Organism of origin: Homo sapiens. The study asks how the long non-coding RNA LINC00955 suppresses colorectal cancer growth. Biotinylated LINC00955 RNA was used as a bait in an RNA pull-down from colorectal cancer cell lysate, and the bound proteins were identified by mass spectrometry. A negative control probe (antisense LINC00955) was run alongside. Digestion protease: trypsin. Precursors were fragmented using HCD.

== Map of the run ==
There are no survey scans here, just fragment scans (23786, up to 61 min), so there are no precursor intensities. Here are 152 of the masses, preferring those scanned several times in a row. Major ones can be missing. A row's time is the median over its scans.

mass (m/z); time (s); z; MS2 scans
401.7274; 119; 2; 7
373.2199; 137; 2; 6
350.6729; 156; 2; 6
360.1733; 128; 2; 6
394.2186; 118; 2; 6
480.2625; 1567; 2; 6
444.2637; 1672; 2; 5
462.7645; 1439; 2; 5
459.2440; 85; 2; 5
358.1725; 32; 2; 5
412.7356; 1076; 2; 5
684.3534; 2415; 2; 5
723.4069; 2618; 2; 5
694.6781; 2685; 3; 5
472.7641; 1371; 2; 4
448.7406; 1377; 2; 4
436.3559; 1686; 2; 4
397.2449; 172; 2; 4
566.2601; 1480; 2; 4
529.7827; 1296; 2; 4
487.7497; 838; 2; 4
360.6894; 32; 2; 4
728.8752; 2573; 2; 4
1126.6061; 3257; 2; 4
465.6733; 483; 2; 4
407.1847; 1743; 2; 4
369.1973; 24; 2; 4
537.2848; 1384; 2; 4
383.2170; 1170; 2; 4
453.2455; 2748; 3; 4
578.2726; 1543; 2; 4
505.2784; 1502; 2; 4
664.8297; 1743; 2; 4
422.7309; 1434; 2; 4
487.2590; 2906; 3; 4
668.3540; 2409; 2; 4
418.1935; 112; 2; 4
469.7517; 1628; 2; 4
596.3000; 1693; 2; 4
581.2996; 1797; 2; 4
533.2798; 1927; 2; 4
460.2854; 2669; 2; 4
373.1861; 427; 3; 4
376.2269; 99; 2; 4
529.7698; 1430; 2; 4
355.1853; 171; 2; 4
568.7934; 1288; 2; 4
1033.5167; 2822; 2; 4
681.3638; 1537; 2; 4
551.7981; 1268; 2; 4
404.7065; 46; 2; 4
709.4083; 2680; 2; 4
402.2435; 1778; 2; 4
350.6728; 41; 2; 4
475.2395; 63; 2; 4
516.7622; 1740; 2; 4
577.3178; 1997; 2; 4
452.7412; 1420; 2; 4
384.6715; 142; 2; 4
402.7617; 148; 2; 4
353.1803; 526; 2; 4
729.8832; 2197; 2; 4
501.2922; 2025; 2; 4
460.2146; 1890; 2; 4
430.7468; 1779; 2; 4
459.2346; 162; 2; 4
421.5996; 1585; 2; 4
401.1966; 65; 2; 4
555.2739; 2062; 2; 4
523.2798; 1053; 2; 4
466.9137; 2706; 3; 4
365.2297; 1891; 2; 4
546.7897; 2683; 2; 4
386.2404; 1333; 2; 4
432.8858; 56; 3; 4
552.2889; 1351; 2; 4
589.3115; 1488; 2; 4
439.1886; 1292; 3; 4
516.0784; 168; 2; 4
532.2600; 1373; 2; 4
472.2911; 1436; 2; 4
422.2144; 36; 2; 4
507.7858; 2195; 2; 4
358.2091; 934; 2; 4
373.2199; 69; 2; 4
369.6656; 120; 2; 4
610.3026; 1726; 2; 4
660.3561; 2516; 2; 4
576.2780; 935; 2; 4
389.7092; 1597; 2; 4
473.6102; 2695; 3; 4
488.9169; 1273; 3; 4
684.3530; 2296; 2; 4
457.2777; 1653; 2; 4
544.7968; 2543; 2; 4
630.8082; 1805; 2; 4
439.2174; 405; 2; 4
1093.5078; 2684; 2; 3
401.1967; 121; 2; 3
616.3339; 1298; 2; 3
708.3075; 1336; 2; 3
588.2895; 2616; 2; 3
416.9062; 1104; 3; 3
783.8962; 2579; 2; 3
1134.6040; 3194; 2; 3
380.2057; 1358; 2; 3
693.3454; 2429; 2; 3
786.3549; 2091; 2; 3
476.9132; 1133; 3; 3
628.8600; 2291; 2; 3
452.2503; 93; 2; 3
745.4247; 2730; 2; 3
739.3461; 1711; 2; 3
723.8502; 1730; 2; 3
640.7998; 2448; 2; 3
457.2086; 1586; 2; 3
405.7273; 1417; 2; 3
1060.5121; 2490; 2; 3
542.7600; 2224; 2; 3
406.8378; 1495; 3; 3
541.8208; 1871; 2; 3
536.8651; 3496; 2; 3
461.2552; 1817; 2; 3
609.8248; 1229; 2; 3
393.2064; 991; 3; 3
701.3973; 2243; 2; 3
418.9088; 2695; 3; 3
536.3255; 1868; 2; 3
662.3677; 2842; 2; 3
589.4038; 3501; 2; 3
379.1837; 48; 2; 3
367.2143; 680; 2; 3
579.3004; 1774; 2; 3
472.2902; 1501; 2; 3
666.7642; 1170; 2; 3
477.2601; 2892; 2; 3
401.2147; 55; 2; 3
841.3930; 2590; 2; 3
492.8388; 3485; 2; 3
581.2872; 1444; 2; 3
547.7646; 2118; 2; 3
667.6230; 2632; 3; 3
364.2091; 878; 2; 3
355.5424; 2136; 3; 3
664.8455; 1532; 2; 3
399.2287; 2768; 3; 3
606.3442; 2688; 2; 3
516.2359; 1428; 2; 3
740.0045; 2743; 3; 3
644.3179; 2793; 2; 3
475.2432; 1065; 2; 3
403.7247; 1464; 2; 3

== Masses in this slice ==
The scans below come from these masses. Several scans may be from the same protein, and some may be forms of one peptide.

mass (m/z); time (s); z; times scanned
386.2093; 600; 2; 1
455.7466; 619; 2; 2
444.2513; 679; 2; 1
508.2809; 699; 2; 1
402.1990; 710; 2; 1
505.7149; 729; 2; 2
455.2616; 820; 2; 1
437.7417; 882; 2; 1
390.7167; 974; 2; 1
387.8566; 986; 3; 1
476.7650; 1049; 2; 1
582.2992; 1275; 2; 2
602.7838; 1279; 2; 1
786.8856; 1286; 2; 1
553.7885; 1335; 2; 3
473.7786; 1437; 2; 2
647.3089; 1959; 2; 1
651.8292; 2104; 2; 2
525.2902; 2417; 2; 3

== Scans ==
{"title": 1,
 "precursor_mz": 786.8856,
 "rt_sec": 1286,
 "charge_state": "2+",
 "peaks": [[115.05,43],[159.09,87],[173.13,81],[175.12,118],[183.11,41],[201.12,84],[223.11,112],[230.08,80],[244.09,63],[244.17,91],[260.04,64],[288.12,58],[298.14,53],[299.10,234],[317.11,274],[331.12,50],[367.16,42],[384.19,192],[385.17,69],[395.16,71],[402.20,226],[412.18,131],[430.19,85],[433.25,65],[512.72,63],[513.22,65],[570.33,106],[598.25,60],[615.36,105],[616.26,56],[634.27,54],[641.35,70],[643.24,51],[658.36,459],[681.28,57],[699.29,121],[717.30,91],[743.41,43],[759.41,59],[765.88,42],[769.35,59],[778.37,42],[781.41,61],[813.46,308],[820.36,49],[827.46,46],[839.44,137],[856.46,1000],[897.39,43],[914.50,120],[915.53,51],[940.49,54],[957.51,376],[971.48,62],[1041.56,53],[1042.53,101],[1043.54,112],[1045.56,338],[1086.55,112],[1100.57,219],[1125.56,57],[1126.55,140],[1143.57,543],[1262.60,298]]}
Candidate peptides:
1. GGDSIGETPTPGASK[+43.0058]R [0.90]
Matched peaks:
ion	m/z
y1	175.12
y3	433.25
y6	658.36
y7	759.41
y8	856.46
y9	957.51
y10	1086.55
y11	1143.57
b2	115.05
b3	230.08
b4	317.11
b5	430.19
b7	616.26
b8	717.30
y8-NH3	839.44
y9-NH3	940.49
y11-H2O	1125.56
y11-NH3	1126.55
b4-H2O	299.10
b5-H2O	412.18
b7-H2O	598.25
b8-H2O	699.29
b10-H2O	897.39
a5	402.20
prec-NH3^2	778.37
int. SI-CO	173.13
int. SI-H2O	183.11
int. SI	201.12
int. GET	288.12
int. GETP	385.17

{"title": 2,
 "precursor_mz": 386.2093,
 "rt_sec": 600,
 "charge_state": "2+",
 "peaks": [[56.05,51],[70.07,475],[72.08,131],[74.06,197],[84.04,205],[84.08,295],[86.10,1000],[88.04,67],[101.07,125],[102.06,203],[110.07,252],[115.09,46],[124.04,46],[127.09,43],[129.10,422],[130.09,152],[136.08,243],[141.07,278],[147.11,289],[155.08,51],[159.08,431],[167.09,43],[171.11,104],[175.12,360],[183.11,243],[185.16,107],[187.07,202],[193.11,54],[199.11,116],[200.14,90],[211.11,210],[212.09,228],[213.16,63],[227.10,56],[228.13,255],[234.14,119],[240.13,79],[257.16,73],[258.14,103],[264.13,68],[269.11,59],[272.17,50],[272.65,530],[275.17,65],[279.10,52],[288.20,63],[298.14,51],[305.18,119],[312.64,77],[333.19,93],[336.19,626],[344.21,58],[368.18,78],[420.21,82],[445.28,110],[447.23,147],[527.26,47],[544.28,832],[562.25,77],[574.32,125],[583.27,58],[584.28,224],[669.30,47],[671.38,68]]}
Candidate peptides:
1. LNPNASR [0.90]
Matched peaks:
ion	m/z
y1	175.12
y3	333.19
y4	447.23
y5	544.28
y5^2	272.65
b2	228.13
y5-NH3	527.26
y5-NH3^2	264.13
b2-NH3	211.11
a2	200.14
immonium P	70.07
immonium L/I	86.10

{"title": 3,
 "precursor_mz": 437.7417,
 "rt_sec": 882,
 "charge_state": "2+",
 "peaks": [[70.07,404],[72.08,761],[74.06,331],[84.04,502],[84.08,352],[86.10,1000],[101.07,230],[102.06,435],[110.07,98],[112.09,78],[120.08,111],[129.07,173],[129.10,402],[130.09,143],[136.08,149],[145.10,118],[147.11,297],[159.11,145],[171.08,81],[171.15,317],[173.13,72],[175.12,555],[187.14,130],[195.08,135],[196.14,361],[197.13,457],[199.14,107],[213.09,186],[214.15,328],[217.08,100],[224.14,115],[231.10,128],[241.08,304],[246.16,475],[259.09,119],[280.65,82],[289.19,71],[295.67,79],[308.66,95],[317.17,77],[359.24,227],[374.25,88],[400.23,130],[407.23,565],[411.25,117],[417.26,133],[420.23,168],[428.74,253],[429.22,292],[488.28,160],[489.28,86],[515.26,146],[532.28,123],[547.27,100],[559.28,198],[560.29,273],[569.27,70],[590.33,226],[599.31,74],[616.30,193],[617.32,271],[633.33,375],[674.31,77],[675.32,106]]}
Candidate peptides:
1. QITDK[+43.0058]AR [0.90]
Matched peaks:
ion	m/z
y1	175.12
y2	246.16
y3	417.26
y4	532.28
y5	633.33
y5^2	317.17
y3-NH3	400.23
y4-NH3	515.26
y5-NH3	616.30
y5-NH3^2	308.66
b2-H2O	224.14
a1	101.07
a2	214.15
prec-H2O^2	428.74
prec-NH3^2	429.22
immonium T	74.06
immonium Q-NH3	84.04
immonium L/I	86.10
immonium R-NH3	112.09

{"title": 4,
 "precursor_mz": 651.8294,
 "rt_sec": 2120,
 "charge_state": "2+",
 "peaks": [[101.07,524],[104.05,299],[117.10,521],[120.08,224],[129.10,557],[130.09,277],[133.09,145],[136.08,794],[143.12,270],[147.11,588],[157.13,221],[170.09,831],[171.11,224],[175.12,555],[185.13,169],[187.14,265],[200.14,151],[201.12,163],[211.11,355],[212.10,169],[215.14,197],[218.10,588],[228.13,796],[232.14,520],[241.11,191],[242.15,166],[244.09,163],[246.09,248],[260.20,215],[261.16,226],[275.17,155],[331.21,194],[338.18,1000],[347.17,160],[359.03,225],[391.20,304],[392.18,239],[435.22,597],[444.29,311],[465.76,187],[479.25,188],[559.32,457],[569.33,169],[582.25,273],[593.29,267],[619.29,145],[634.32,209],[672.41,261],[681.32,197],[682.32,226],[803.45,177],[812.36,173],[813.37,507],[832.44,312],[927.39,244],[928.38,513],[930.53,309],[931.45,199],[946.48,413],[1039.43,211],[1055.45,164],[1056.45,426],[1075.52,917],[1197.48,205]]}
Candidate peptides:
1. VQENC[+57.0215]IDLVGR [0.99]
Matched peaks:
ion	m/z
y1	175.12
y2	232.14
y3	331.21
y4	444.29
y5	559.32
y6	672.41
y7	832.44
y8	946.48
y9	1075.52
b2	228.13
y10-H2O^2	593.29
b2-NH3	211.11
a2	200.14
immonium Q	101.07
Likely interfering peptide: NMQDMVEDYR, 2+, precursor 650.77. Ions: b2 246.09, y2 338.18, y4 582.25, y5 681.32, y6 812.36, y7 927.39, y8 1055.45

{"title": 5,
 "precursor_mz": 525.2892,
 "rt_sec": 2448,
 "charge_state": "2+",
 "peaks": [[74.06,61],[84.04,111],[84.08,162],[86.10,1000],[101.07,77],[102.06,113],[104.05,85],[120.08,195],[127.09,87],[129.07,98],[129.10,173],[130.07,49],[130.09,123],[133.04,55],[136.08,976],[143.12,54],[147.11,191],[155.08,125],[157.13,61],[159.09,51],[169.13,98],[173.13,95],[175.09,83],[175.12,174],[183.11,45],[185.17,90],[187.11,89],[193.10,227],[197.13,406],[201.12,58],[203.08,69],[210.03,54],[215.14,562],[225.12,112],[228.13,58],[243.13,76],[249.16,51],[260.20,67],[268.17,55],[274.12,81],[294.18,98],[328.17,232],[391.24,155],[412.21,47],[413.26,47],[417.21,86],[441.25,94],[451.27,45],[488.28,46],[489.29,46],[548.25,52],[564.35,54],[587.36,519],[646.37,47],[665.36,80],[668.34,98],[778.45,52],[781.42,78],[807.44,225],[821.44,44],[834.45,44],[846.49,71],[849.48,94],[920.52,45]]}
Candidate peptides:
1. EIGYPVMIK [0.99]
Matched peaks:
ion	m/z
y1	147.11
y2	260.20
y3	391.24
y5	587.36
y5^2	294.18
y7	807.44
y8	920.52
b2	243.13
y1-H2O	129.10
y1-NH3	130.09
b2-H2O	225.12
a1	102.06
a2	215.14
int. PV-CO	169.13
int. PV	197.13
int. PVM	328.17
int. GYPV	417.21
int. PVMI	441.25
immonium E-H2O	84.04
immonium K-NH3	84.08
immonium L/I	86.10
immonium M	104.05
immonium Y	136.08

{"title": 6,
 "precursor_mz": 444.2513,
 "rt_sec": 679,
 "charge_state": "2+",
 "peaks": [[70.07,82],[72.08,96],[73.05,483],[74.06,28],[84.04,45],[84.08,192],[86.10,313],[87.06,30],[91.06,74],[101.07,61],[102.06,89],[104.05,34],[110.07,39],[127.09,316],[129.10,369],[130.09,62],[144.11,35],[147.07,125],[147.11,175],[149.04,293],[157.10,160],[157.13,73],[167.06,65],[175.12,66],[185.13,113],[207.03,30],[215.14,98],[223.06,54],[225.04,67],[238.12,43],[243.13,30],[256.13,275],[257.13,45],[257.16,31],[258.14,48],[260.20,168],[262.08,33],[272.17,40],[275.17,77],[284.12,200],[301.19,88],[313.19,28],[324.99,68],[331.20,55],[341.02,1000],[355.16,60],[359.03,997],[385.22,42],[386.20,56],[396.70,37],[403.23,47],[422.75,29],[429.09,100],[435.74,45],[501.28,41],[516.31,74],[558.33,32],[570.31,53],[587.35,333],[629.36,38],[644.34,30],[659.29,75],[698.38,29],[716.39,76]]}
Candidate peptides:
1. K[+43.0058]EALQQK [0.90]
Matched peaks:
ion	m/z
y1	147.11
y2	275.17
y3	403.23
y4	516.31
y5	587.35
y6	716.39
y1-H2O	129.10
y1-NH3	130.09
y2-H2O	257.16
y2-NH3	258.14
y3-H2O	385.22
y3-NH3	386.20
y6-H2O	698.38
b2-NH3	284.12
b3-NH3	355.16
a1	144.11
prec-NH3^2	435.74
int. ALQ	313.19
immonium E-H2O	84.04
immonium K-NH3	84.08
immonium L/I	86.10
immonium Q	101.07
immonium E	102.06

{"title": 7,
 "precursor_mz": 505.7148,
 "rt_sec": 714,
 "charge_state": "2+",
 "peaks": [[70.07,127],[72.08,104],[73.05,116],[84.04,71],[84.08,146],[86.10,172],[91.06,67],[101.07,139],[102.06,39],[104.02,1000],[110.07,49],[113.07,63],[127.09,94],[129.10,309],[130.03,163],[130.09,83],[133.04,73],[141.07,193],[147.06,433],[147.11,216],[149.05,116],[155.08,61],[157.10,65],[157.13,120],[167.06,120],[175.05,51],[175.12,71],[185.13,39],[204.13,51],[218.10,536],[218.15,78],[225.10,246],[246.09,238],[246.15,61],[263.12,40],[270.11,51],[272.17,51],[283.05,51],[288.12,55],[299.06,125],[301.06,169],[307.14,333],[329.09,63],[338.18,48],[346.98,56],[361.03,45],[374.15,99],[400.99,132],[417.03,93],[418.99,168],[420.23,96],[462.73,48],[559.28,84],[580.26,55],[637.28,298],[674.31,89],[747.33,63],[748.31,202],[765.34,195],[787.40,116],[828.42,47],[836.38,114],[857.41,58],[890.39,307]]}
Candidate peptides:
1. C[+71.0371]AQGC[+57.0215]IC[+57.0215]K [0.90]
Matched peaks:
ion	m/z
y1	147.11
y2	307.14
y3	420.23
y4	580.26
y5	637.28
y6	765.34
y7	836.38
b2	246.09
b3	374.15
y1-H2O	129.10
y1-NH3	130.09
y6-NH3	748.31
a1	147.06
a2	218.10
immonium Q-NH3	84.04
immonium K-NH3	84.08
immonium L/I	86.10
immonium Q	101.07
immonium C(cam)	133.04

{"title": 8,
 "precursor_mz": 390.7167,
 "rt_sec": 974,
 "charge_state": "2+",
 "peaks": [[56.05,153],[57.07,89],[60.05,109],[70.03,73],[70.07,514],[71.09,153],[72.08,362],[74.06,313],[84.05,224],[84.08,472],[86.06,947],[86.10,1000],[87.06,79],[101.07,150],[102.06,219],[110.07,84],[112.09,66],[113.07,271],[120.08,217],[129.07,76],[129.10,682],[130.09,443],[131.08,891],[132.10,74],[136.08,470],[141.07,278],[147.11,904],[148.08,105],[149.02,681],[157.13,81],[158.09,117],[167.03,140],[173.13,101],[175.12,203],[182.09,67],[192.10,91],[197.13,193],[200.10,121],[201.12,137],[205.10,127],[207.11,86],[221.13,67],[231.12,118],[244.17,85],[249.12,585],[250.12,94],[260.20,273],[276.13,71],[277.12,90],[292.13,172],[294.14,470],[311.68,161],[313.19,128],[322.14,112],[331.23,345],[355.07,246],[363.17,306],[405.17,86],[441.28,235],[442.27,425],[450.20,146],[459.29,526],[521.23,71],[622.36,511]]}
Candidate peptides:
1. QYASALK [0.90]
Matched peaks:
ion	m/z
y1	147.11
y2	260.20
y3	331.23
b2	292.13
b3	363.17
b4	450.20
b5	521.23
y1-H2O	129.10
y1-NH3	130.09
y4-NH3^2	201.12
a1	101.07
int. YAS	322.14
immonium S	60.05
immonium Q-NH3	84.05
immonium K-NH3	84.08
immonium L/I	86.10
immonium Y	136.08

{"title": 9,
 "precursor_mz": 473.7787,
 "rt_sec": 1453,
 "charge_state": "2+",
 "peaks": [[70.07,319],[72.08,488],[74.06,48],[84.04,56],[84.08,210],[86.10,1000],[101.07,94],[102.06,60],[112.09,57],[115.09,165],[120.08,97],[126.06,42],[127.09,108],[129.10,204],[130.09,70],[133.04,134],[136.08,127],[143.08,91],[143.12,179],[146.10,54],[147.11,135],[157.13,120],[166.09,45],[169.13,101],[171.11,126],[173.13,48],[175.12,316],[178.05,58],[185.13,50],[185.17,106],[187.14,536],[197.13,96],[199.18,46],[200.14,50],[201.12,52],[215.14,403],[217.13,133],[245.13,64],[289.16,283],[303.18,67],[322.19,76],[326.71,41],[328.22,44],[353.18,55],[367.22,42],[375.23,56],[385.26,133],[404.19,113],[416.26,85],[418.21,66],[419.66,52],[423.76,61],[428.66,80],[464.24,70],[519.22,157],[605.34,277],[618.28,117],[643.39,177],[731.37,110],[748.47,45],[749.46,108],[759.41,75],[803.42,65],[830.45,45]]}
Candidate peptides:
1. VAK[+43.0058]GYPLR [0.90]
Matched peaks:
ion	m/z
y1	175.12
y3	385.26
y5	605.34
y5^2	303.18
b2	171.11
y6-NH3	759.41
y7-NH3	830.45
a2	143.12
immonium P	70.07
immonium V	72.08
immonium L/I	86.10
immonium R-NH3	112.09
immonium Y	136.08

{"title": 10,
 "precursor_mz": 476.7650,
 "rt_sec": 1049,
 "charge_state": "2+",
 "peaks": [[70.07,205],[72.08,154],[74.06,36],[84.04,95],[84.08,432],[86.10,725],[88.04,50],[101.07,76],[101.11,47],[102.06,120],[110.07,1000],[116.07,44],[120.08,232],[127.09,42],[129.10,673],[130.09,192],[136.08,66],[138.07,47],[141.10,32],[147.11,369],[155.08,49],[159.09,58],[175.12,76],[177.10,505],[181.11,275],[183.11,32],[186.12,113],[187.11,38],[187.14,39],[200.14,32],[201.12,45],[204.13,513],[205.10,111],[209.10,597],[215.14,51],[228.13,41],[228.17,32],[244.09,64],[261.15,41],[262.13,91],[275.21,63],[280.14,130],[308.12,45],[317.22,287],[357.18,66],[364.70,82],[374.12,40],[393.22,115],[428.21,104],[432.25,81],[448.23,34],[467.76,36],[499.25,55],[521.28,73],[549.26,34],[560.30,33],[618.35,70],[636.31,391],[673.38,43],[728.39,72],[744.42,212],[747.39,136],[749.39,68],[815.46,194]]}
Candidate peptides:
1. HAALQDIGK [0.99]
Matched peaks:
ion	m/z
y1	147.11
y2	204.13
y3	317.22
y4	432.25
y5	560.30
y6	673.38
y7	744.42
y8	815.46
b2	209.10
b3	280.14
b4	393.22
b5	521.28
b5^2	261.15
b6	636.31
b7	749.39
y1-H2O	129.10
y1-NH3	130.09
y2-H2O	186.12
y2-NH3	187.11
b3-H2O	262.13
a2	181.11
prec-H2O^2	467.76
int. QD	244.09
int. LQD	357.18
int. ALQD	428.21
immonium Q-NH3	84.04
immonium K-NH3	84.08
immonium L/I	86.10
immonium D	88.04
immonium Q	101.07
immonium K	101.11
immonium H	110.07

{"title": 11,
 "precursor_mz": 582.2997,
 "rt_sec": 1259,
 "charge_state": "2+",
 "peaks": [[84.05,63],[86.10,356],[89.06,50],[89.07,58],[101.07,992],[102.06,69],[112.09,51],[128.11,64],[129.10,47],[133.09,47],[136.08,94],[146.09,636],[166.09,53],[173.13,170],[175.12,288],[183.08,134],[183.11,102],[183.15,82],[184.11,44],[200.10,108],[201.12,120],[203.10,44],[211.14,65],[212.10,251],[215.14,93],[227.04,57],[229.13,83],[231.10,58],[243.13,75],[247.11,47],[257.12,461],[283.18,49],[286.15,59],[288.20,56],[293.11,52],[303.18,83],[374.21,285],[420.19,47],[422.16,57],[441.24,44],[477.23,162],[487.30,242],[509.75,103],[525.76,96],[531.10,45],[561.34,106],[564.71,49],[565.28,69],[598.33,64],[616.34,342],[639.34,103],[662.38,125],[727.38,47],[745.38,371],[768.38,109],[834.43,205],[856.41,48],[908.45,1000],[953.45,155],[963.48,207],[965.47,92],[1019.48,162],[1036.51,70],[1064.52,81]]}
Candidate peptides:
1. VTED[+57.0215]TSSVLR [0.75]
Matched peaks:
ion	m/z
y1	175.12
y2	288.20
y5	561.34
y6	662.38
y7	834.43
y8	963.48
y9	1064.52
b2	201.12
b2-H2O	183.11
a2	173.13
immonium E-H2O	84.05
immonium L/I	86.10
immonium E	102.06
immonium R-NH3	112.09

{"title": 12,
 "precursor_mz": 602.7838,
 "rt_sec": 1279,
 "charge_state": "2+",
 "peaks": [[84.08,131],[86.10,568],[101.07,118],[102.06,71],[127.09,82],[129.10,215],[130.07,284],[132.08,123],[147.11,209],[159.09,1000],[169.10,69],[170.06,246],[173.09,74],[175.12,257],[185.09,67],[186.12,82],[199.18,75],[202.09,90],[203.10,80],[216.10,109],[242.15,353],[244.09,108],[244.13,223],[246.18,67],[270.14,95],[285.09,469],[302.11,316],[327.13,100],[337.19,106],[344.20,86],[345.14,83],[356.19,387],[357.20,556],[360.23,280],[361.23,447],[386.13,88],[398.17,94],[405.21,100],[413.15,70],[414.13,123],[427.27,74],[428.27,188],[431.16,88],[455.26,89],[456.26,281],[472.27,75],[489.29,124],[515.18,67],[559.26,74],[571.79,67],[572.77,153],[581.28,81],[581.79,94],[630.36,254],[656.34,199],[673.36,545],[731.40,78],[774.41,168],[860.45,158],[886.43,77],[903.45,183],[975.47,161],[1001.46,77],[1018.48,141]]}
Candidate peptides:
1. WDETPK[+43.0058]TER [0.90]
Matched peaks:
ion	m/z
y1	175.12
y3	405.21
y5	673.36
y5^2	337.19
y6	774.41
y7	903.45
y8	1018.48
b2	302.11
b3	431.16
y5-NH3	656.34
y7-NH3	886.43
y8-NH3	1001.46
b3-H2O	413.15
immonium E	102.06
immonium W	159.09

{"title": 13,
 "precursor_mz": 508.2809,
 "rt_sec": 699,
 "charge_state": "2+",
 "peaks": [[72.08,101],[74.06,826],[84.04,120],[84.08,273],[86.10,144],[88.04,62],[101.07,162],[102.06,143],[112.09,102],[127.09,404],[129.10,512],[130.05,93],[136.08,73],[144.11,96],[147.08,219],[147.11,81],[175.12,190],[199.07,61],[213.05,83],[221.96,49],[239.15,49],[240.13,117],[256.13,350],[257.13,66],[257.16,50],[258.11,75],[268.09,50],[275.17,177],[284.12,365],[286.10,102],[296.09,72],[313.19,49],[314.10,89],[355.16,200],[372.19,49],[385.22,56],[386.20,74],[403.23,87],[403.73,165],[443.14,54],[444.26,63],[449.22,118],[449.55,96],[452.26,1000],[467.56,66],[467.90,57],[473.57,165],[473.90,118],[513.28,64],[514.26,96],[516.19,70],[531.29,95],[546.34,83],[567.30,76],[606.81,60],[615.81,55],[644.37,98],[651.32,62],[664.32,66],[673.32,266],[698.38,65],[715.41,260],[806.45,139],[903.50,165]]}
Against scan 6, this peptide measures about 128.06 Da heavier. Moved by the same mass: that scan's y1 to 275.17 (y2 here), y2 to 403.23 (y3 here), y3 to 531.29 (y4 here), y4 to 644.37 (y5 here), y5 to 715.41 (y6 here).
Candidate peptides:
1. K[+43.0058]EALQQKQ [0.80]
Matched peaks:
ion	m/z
y1	147.08
y2	275.17
y3	403.23
y4	531.29
y5	644.37
y6	715.41
b3	372.19
y1-NH3	130.05
y2-H2O	257.16
y3-H2O	385.22
y3-NH3	386.20
y4-H2O	513.28
y4-NH3	514.26
y6-NH3	698.38
b2-NH3	284.12
b3-NH3	355.16
a1	144.11
int. ALQ	313.19
immonium E-H2O	84.04
immonium K-NH3	84.08
immonium L/I	86.10
immonium Q	101.07
immonium E	102.06

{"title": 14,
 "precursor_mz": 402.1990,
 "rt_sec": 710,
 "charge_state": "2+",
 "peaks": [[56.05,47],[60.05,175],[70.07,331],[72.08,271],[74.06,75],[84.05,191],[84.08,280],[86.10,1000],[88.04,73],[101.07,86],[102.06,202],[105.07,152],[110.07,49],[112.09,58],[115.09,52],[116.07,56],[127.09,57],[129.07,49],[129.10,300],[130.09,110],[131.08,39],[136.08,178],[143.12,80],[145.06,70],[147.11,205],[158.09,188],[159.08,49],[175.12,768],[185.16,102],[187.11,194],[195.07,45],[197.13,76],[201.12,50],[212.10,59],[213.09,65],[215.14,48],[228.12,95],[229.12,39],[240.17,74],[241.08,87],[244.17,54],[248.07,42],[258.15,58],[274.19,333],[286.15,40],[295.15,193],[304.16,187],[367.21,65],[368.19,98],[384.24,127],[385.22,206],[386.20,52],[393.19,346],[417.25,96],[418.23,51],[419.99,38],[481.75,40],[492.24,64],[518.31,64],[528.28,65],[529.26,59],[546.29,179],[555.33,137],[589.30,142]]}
Candidate peptides:
1. QEQEAAK [0.85]
2. DVPSTER [0.05]
More than one peptide fits the precursor and some of the fragments.
Matched peaks for the first candidate:
ion	m/z
y1	147.11
y4	418.23
y5	546.29
y1-H2O	129.10
y1-NH3	130.09
y2-NH3	201.12
y5-H2O	528.28
y5-NH3	529.26
b2-NH3	241.08
a1	101.07
prec-H2O^2	393.19
immonium E-H2O	84.05
immonium K-NH3	84.08
immonium E	102.06

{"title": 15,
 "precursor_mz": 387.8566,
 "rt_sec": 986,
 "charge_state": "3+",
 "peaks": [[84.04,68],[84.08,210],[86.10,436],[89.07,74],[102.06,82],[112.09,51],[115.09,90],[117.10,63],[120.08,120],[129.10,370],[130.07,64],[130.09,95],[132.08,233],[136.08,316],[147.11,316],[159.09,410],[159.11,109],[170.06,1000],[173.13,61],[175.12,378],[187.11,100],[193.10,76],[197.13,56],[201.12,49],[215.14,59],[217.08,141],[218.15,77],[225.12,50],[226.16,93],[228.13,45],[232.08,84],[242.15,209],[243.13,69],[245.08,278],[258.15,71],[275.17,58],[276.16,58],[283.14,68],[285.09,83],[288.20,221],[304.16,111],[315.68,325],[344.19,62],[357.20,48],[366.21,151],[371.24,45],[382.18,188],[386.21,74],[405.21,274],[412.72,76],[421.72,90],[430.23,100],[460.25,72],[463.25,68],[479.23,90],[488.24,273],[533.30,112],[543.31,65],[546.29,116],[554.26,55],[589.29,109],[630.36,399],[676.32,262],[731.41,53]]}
Compared with scan 12, the neutral mass is about 43.01 Da lighter. Recurring here: that scan's y1 and y3. Shifted by that mass, divided by the ion's charge: that scan's y5 to 630.36, y5^2 to 315.68, y6 to 731.41.
Candidate peptides:
1. WDETPKTER [0.99]
Matched peaks:
ion	m/z
y1	175.12
y2	304.16
y3	405.21
y4	533.30
y5	630.36
y5^2	315.68
y6	731.41
y6^2	366.21
y8^2	488.24
y6-H2O^2	357.20
y7-H2O^2	421.72
y8-H2O^2	479.23
prec-NH3^3	382.18
immonium E-H2O	84.04
immonium K-NH3	84.08
immonium E	102.06
immonium R-NH3	112.09
immonium W	159.09

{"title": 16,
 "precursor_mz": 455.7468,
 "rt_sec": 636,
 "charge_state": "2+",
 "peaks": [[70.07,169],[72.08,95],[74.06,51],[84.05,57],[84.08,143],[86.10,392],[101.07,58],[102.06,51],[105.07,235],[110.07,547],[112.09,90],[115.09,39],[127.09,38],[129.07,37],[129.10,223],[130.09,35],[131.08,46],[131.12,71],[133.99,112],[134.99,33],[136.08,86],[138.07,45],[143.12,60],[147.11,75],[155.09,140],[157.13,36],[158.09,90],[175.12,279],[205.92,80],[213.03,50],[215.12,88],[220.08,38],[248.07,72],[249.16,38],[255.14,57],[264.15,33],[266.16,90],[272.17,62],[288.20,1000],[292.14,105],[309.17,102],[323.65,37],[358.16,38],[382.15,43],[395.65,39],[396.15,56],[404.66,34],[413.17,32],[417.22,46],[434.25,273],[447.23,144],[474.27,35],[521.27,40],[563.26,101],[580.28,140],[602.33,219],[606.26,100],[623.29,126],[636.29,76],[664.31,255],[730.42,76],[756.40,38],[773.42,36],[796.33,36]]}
Candidate peptides:
1. HK[+43.0058]QADIR [0.90]
Matched peaks:
ion	m/z
y1	175.12
y2	288.20
y4	474.27
y5	602.33
y6	773.42
b2	309.17
b5	623.29
y1-NH3	158.09
y6-NH3	756.40
b2-NH3	292.14
b5-NH3	606.26
prec-NH3^2	447.23
immonium Q-NH3	84.05
immonium L/I	86.10
immonium Q	101.07
immonium H	110.07
immonium R-NH3	112.09

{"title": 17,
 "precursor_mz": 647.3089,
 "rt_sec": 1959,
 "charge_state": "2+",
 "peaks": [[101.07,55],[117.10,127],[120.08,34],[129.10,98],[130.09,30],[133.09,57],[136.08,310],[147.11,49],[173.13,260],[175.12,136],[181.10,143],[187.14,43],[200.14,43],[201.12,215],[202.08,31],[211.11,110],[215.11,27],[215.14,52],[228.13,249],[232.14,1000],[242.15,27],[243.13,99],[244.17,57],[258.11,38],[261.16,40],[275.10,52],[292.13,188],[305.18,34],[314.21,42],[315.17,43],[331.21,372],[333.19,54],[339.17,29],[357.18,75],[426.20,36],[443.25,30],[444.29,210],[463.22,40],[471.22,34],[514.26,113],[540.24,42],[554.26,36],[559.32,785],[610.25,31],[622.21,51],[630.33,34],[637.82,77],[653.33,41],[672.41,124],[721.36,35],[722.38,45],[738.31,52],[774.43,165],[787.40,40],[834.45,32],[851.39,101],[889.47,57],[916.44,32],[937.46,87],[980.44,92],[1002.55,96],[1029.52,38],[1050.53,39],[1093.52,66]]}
Against scan 4, the neutral mass is about 9.04 Da lighter. Recurring here: that scan's b2, y1, y2, y3, y4, y5 and y6.
Candidate peptides:
1. VQENC[+47.9847]IDLVGR [0.90]
Matched peaks:
ion	m/z
y1	175.12
y2	232.14
y3	331.21
y4	444.29
y5	559.32
y6	672.41
b2	228.13
b3	357.18
b4	471.22
b5	622.21
y2-NH3	215.11
b2-NH3	211.11
b3-H2O	339.17
a2	200.14
int. QE	258.11
immonium Q	101.07

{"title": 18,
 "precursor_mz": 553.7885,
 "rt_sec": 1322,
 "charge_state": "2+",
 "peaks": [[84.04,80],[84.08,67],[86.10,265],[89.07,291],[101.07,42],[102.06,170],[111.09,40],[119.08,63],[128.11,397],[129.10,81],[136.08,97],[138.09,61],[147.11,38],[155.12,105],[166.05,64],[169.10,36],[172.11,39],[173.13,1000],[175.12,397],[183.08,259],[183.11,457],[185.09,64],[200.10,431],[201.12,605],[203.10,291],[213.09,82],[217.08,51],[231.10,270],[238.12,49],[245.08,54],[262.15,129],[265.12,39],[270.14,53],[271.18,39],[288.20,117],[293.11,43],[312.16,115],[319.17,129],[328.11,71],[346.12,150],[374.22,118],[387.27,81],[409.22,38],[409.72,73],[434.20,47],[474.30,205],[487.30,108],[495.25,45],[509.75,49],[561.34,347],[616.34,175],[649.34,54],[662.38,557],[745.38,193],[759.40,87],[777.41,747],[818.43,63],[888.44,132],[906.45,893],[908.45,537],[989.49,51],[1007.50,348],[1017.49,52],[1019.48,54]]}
Candidate peptides:
1. VTEDTSSVLR [0.99]
Matched peaks:
ion	m/z
y1	175.12
y2	288.20
y3	387.27
y4	474.30
y5	561.34
y6	662.38
y7	777.41
y8	906.45
y9	1007.50
b2	201.12
y2-NH3	271.18
y7-H2O	759.40
y8-H2O	888.44
y9-H2O	989.49
y9-H2O^2	495.25
b2-H2O	183.11
b3-H2O	312.16
a2	173.13
int. TE-CO	203.10
int. TE-H2O	213.09
int. DT	217.08
int. TE	231.10
int. ED	245.08
int. TED-H2O	328.11
int. TED	346.12
immonium E-H2O	84.04
immonium L/I	86.10
immonium E	102.06
Likely interfering peptide: AQYEEIAQR, 2+, precursor 554.28. Ions: b2 200.10, y3 374.22, y4 487.30, y5 616.34, y6 745.38, y7 908.45

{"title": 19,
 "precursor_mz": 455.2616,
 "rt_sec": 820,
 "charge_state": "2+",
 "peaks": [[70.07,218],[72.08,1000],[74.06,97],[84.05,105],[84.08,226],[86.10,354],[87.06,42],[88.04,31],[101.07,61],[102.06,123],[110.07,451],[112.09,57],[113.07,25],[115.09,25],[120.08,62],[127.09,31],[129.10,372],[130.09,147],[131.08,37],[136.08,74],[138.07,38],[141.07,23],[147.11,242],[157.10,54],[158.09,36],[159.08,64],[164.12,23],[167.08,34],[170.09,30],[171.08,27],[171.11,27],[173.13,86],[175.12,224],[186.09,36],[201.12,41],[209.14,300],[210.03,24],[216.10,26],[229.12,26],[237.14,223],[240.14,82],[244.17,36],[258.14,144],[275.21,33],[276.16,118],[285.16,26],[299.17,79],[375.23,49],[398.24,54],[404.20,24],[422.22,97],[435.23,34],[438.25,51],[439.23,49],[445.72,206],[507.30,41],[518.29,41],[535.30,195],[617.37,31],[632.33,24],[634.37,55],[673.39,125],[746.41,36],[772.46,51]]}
Candidate peptides:
1. HVANIVEK [0.99]
Matched peaks:
ion	m/z
y1	147.11
y2	276.16
y3	375.23
y6	673.39
y7	772.46
b2	237.14
b4	422.22
b5	535.30
b6	634.37
y1-H2O	129.10
y1-NH3	130.09
y2-H2O	258.14
a2	209.14
a5	507.30
int. AN-CO	158.09
int. VA	171.11
int. AN	186.09
int. ANI	299.17
int. VANI	398.24
immonium V	72.08
immonium E-H2O	84.05
immonium K-NH3	84.08
immonium L/I	86.10
immonium N	87.06
immonium E	102.06
immonium H	110.07

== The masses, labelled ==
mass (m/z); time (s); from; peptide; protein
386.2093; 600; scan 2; LNPNASR; NOB1
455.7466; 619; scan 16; HK[+43.0058]QADIR; PCCA
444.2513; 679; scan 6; K[+43.0058]EALQQK; LSM2
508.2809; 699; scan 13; K[+43.0058]EALQQKQ (uncertain); LSM2, if the peptide is right
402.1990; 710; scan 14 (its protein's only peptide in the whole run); QEQEAAK; CARS1 (rests on one peptide)
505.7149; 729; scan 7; C[+71.0371]AQGC[+57.0215]IC[+57.0215]K; MT2A (or a close relative)
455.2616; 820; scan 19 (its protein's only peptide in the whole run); HVANIVEK; TRIM5 (rests on one peptide)
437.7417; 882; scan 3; QITDK[+43.0058]AR; SF3B1
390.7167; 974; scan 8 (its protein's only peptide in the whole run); QYASALK; IFT70B (or a close relative) (rests on one peptide)
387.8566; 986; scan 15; WDETPKTER; SF3B1
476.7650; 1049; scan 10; HAALQDIGK; NOB1
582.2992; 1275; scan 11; VTED[+57.0215]TSSVLR (uncertain); PCCA, if the peptide is right
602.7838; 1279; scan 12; WDETPK[+43.0058]TER; SF3B1
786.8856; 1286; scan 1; GGDSIGETPTPGASK[+43.0058]R; SF3B1
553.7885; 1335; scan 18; VTEDTSSVLR; PCCA
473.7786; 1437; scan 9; VAK[+43.0058]GYPLR; PCCA
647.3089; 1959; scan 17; VQENC[+47.9847]IDLVGR; SF3B1
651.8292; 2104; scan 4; VQENC[+57.0215]IDLVGR; SF3B1
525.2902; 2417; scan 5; EIGYPVMIK; PCCA

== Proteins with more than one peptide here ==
- Scans 1, 3, 4, 12, 15 and 17: 4 peptides of Splicing factor 3B subunit 1 (SF3B1, O75533). These scans cover residues 293-301, 319-334, 518-524 and 1031-1041 of its 1304 residues.
- Scans 2 and 10: 2 peptides of RNA-binding protein NOB1 (NOB1, Q9ULX3). These scans cover residues 17-25 and 399-405 of its 412 residues.
- Scans 5, 9, 16 and 18: 4 peptides of Propionyl-CoA carboxylase alpha chain, mitochondrial (PCCA, P05165). These scans cover residues 211-219, 376-390 and 654-663 of its 728 residues. Scan 11 may belong here too.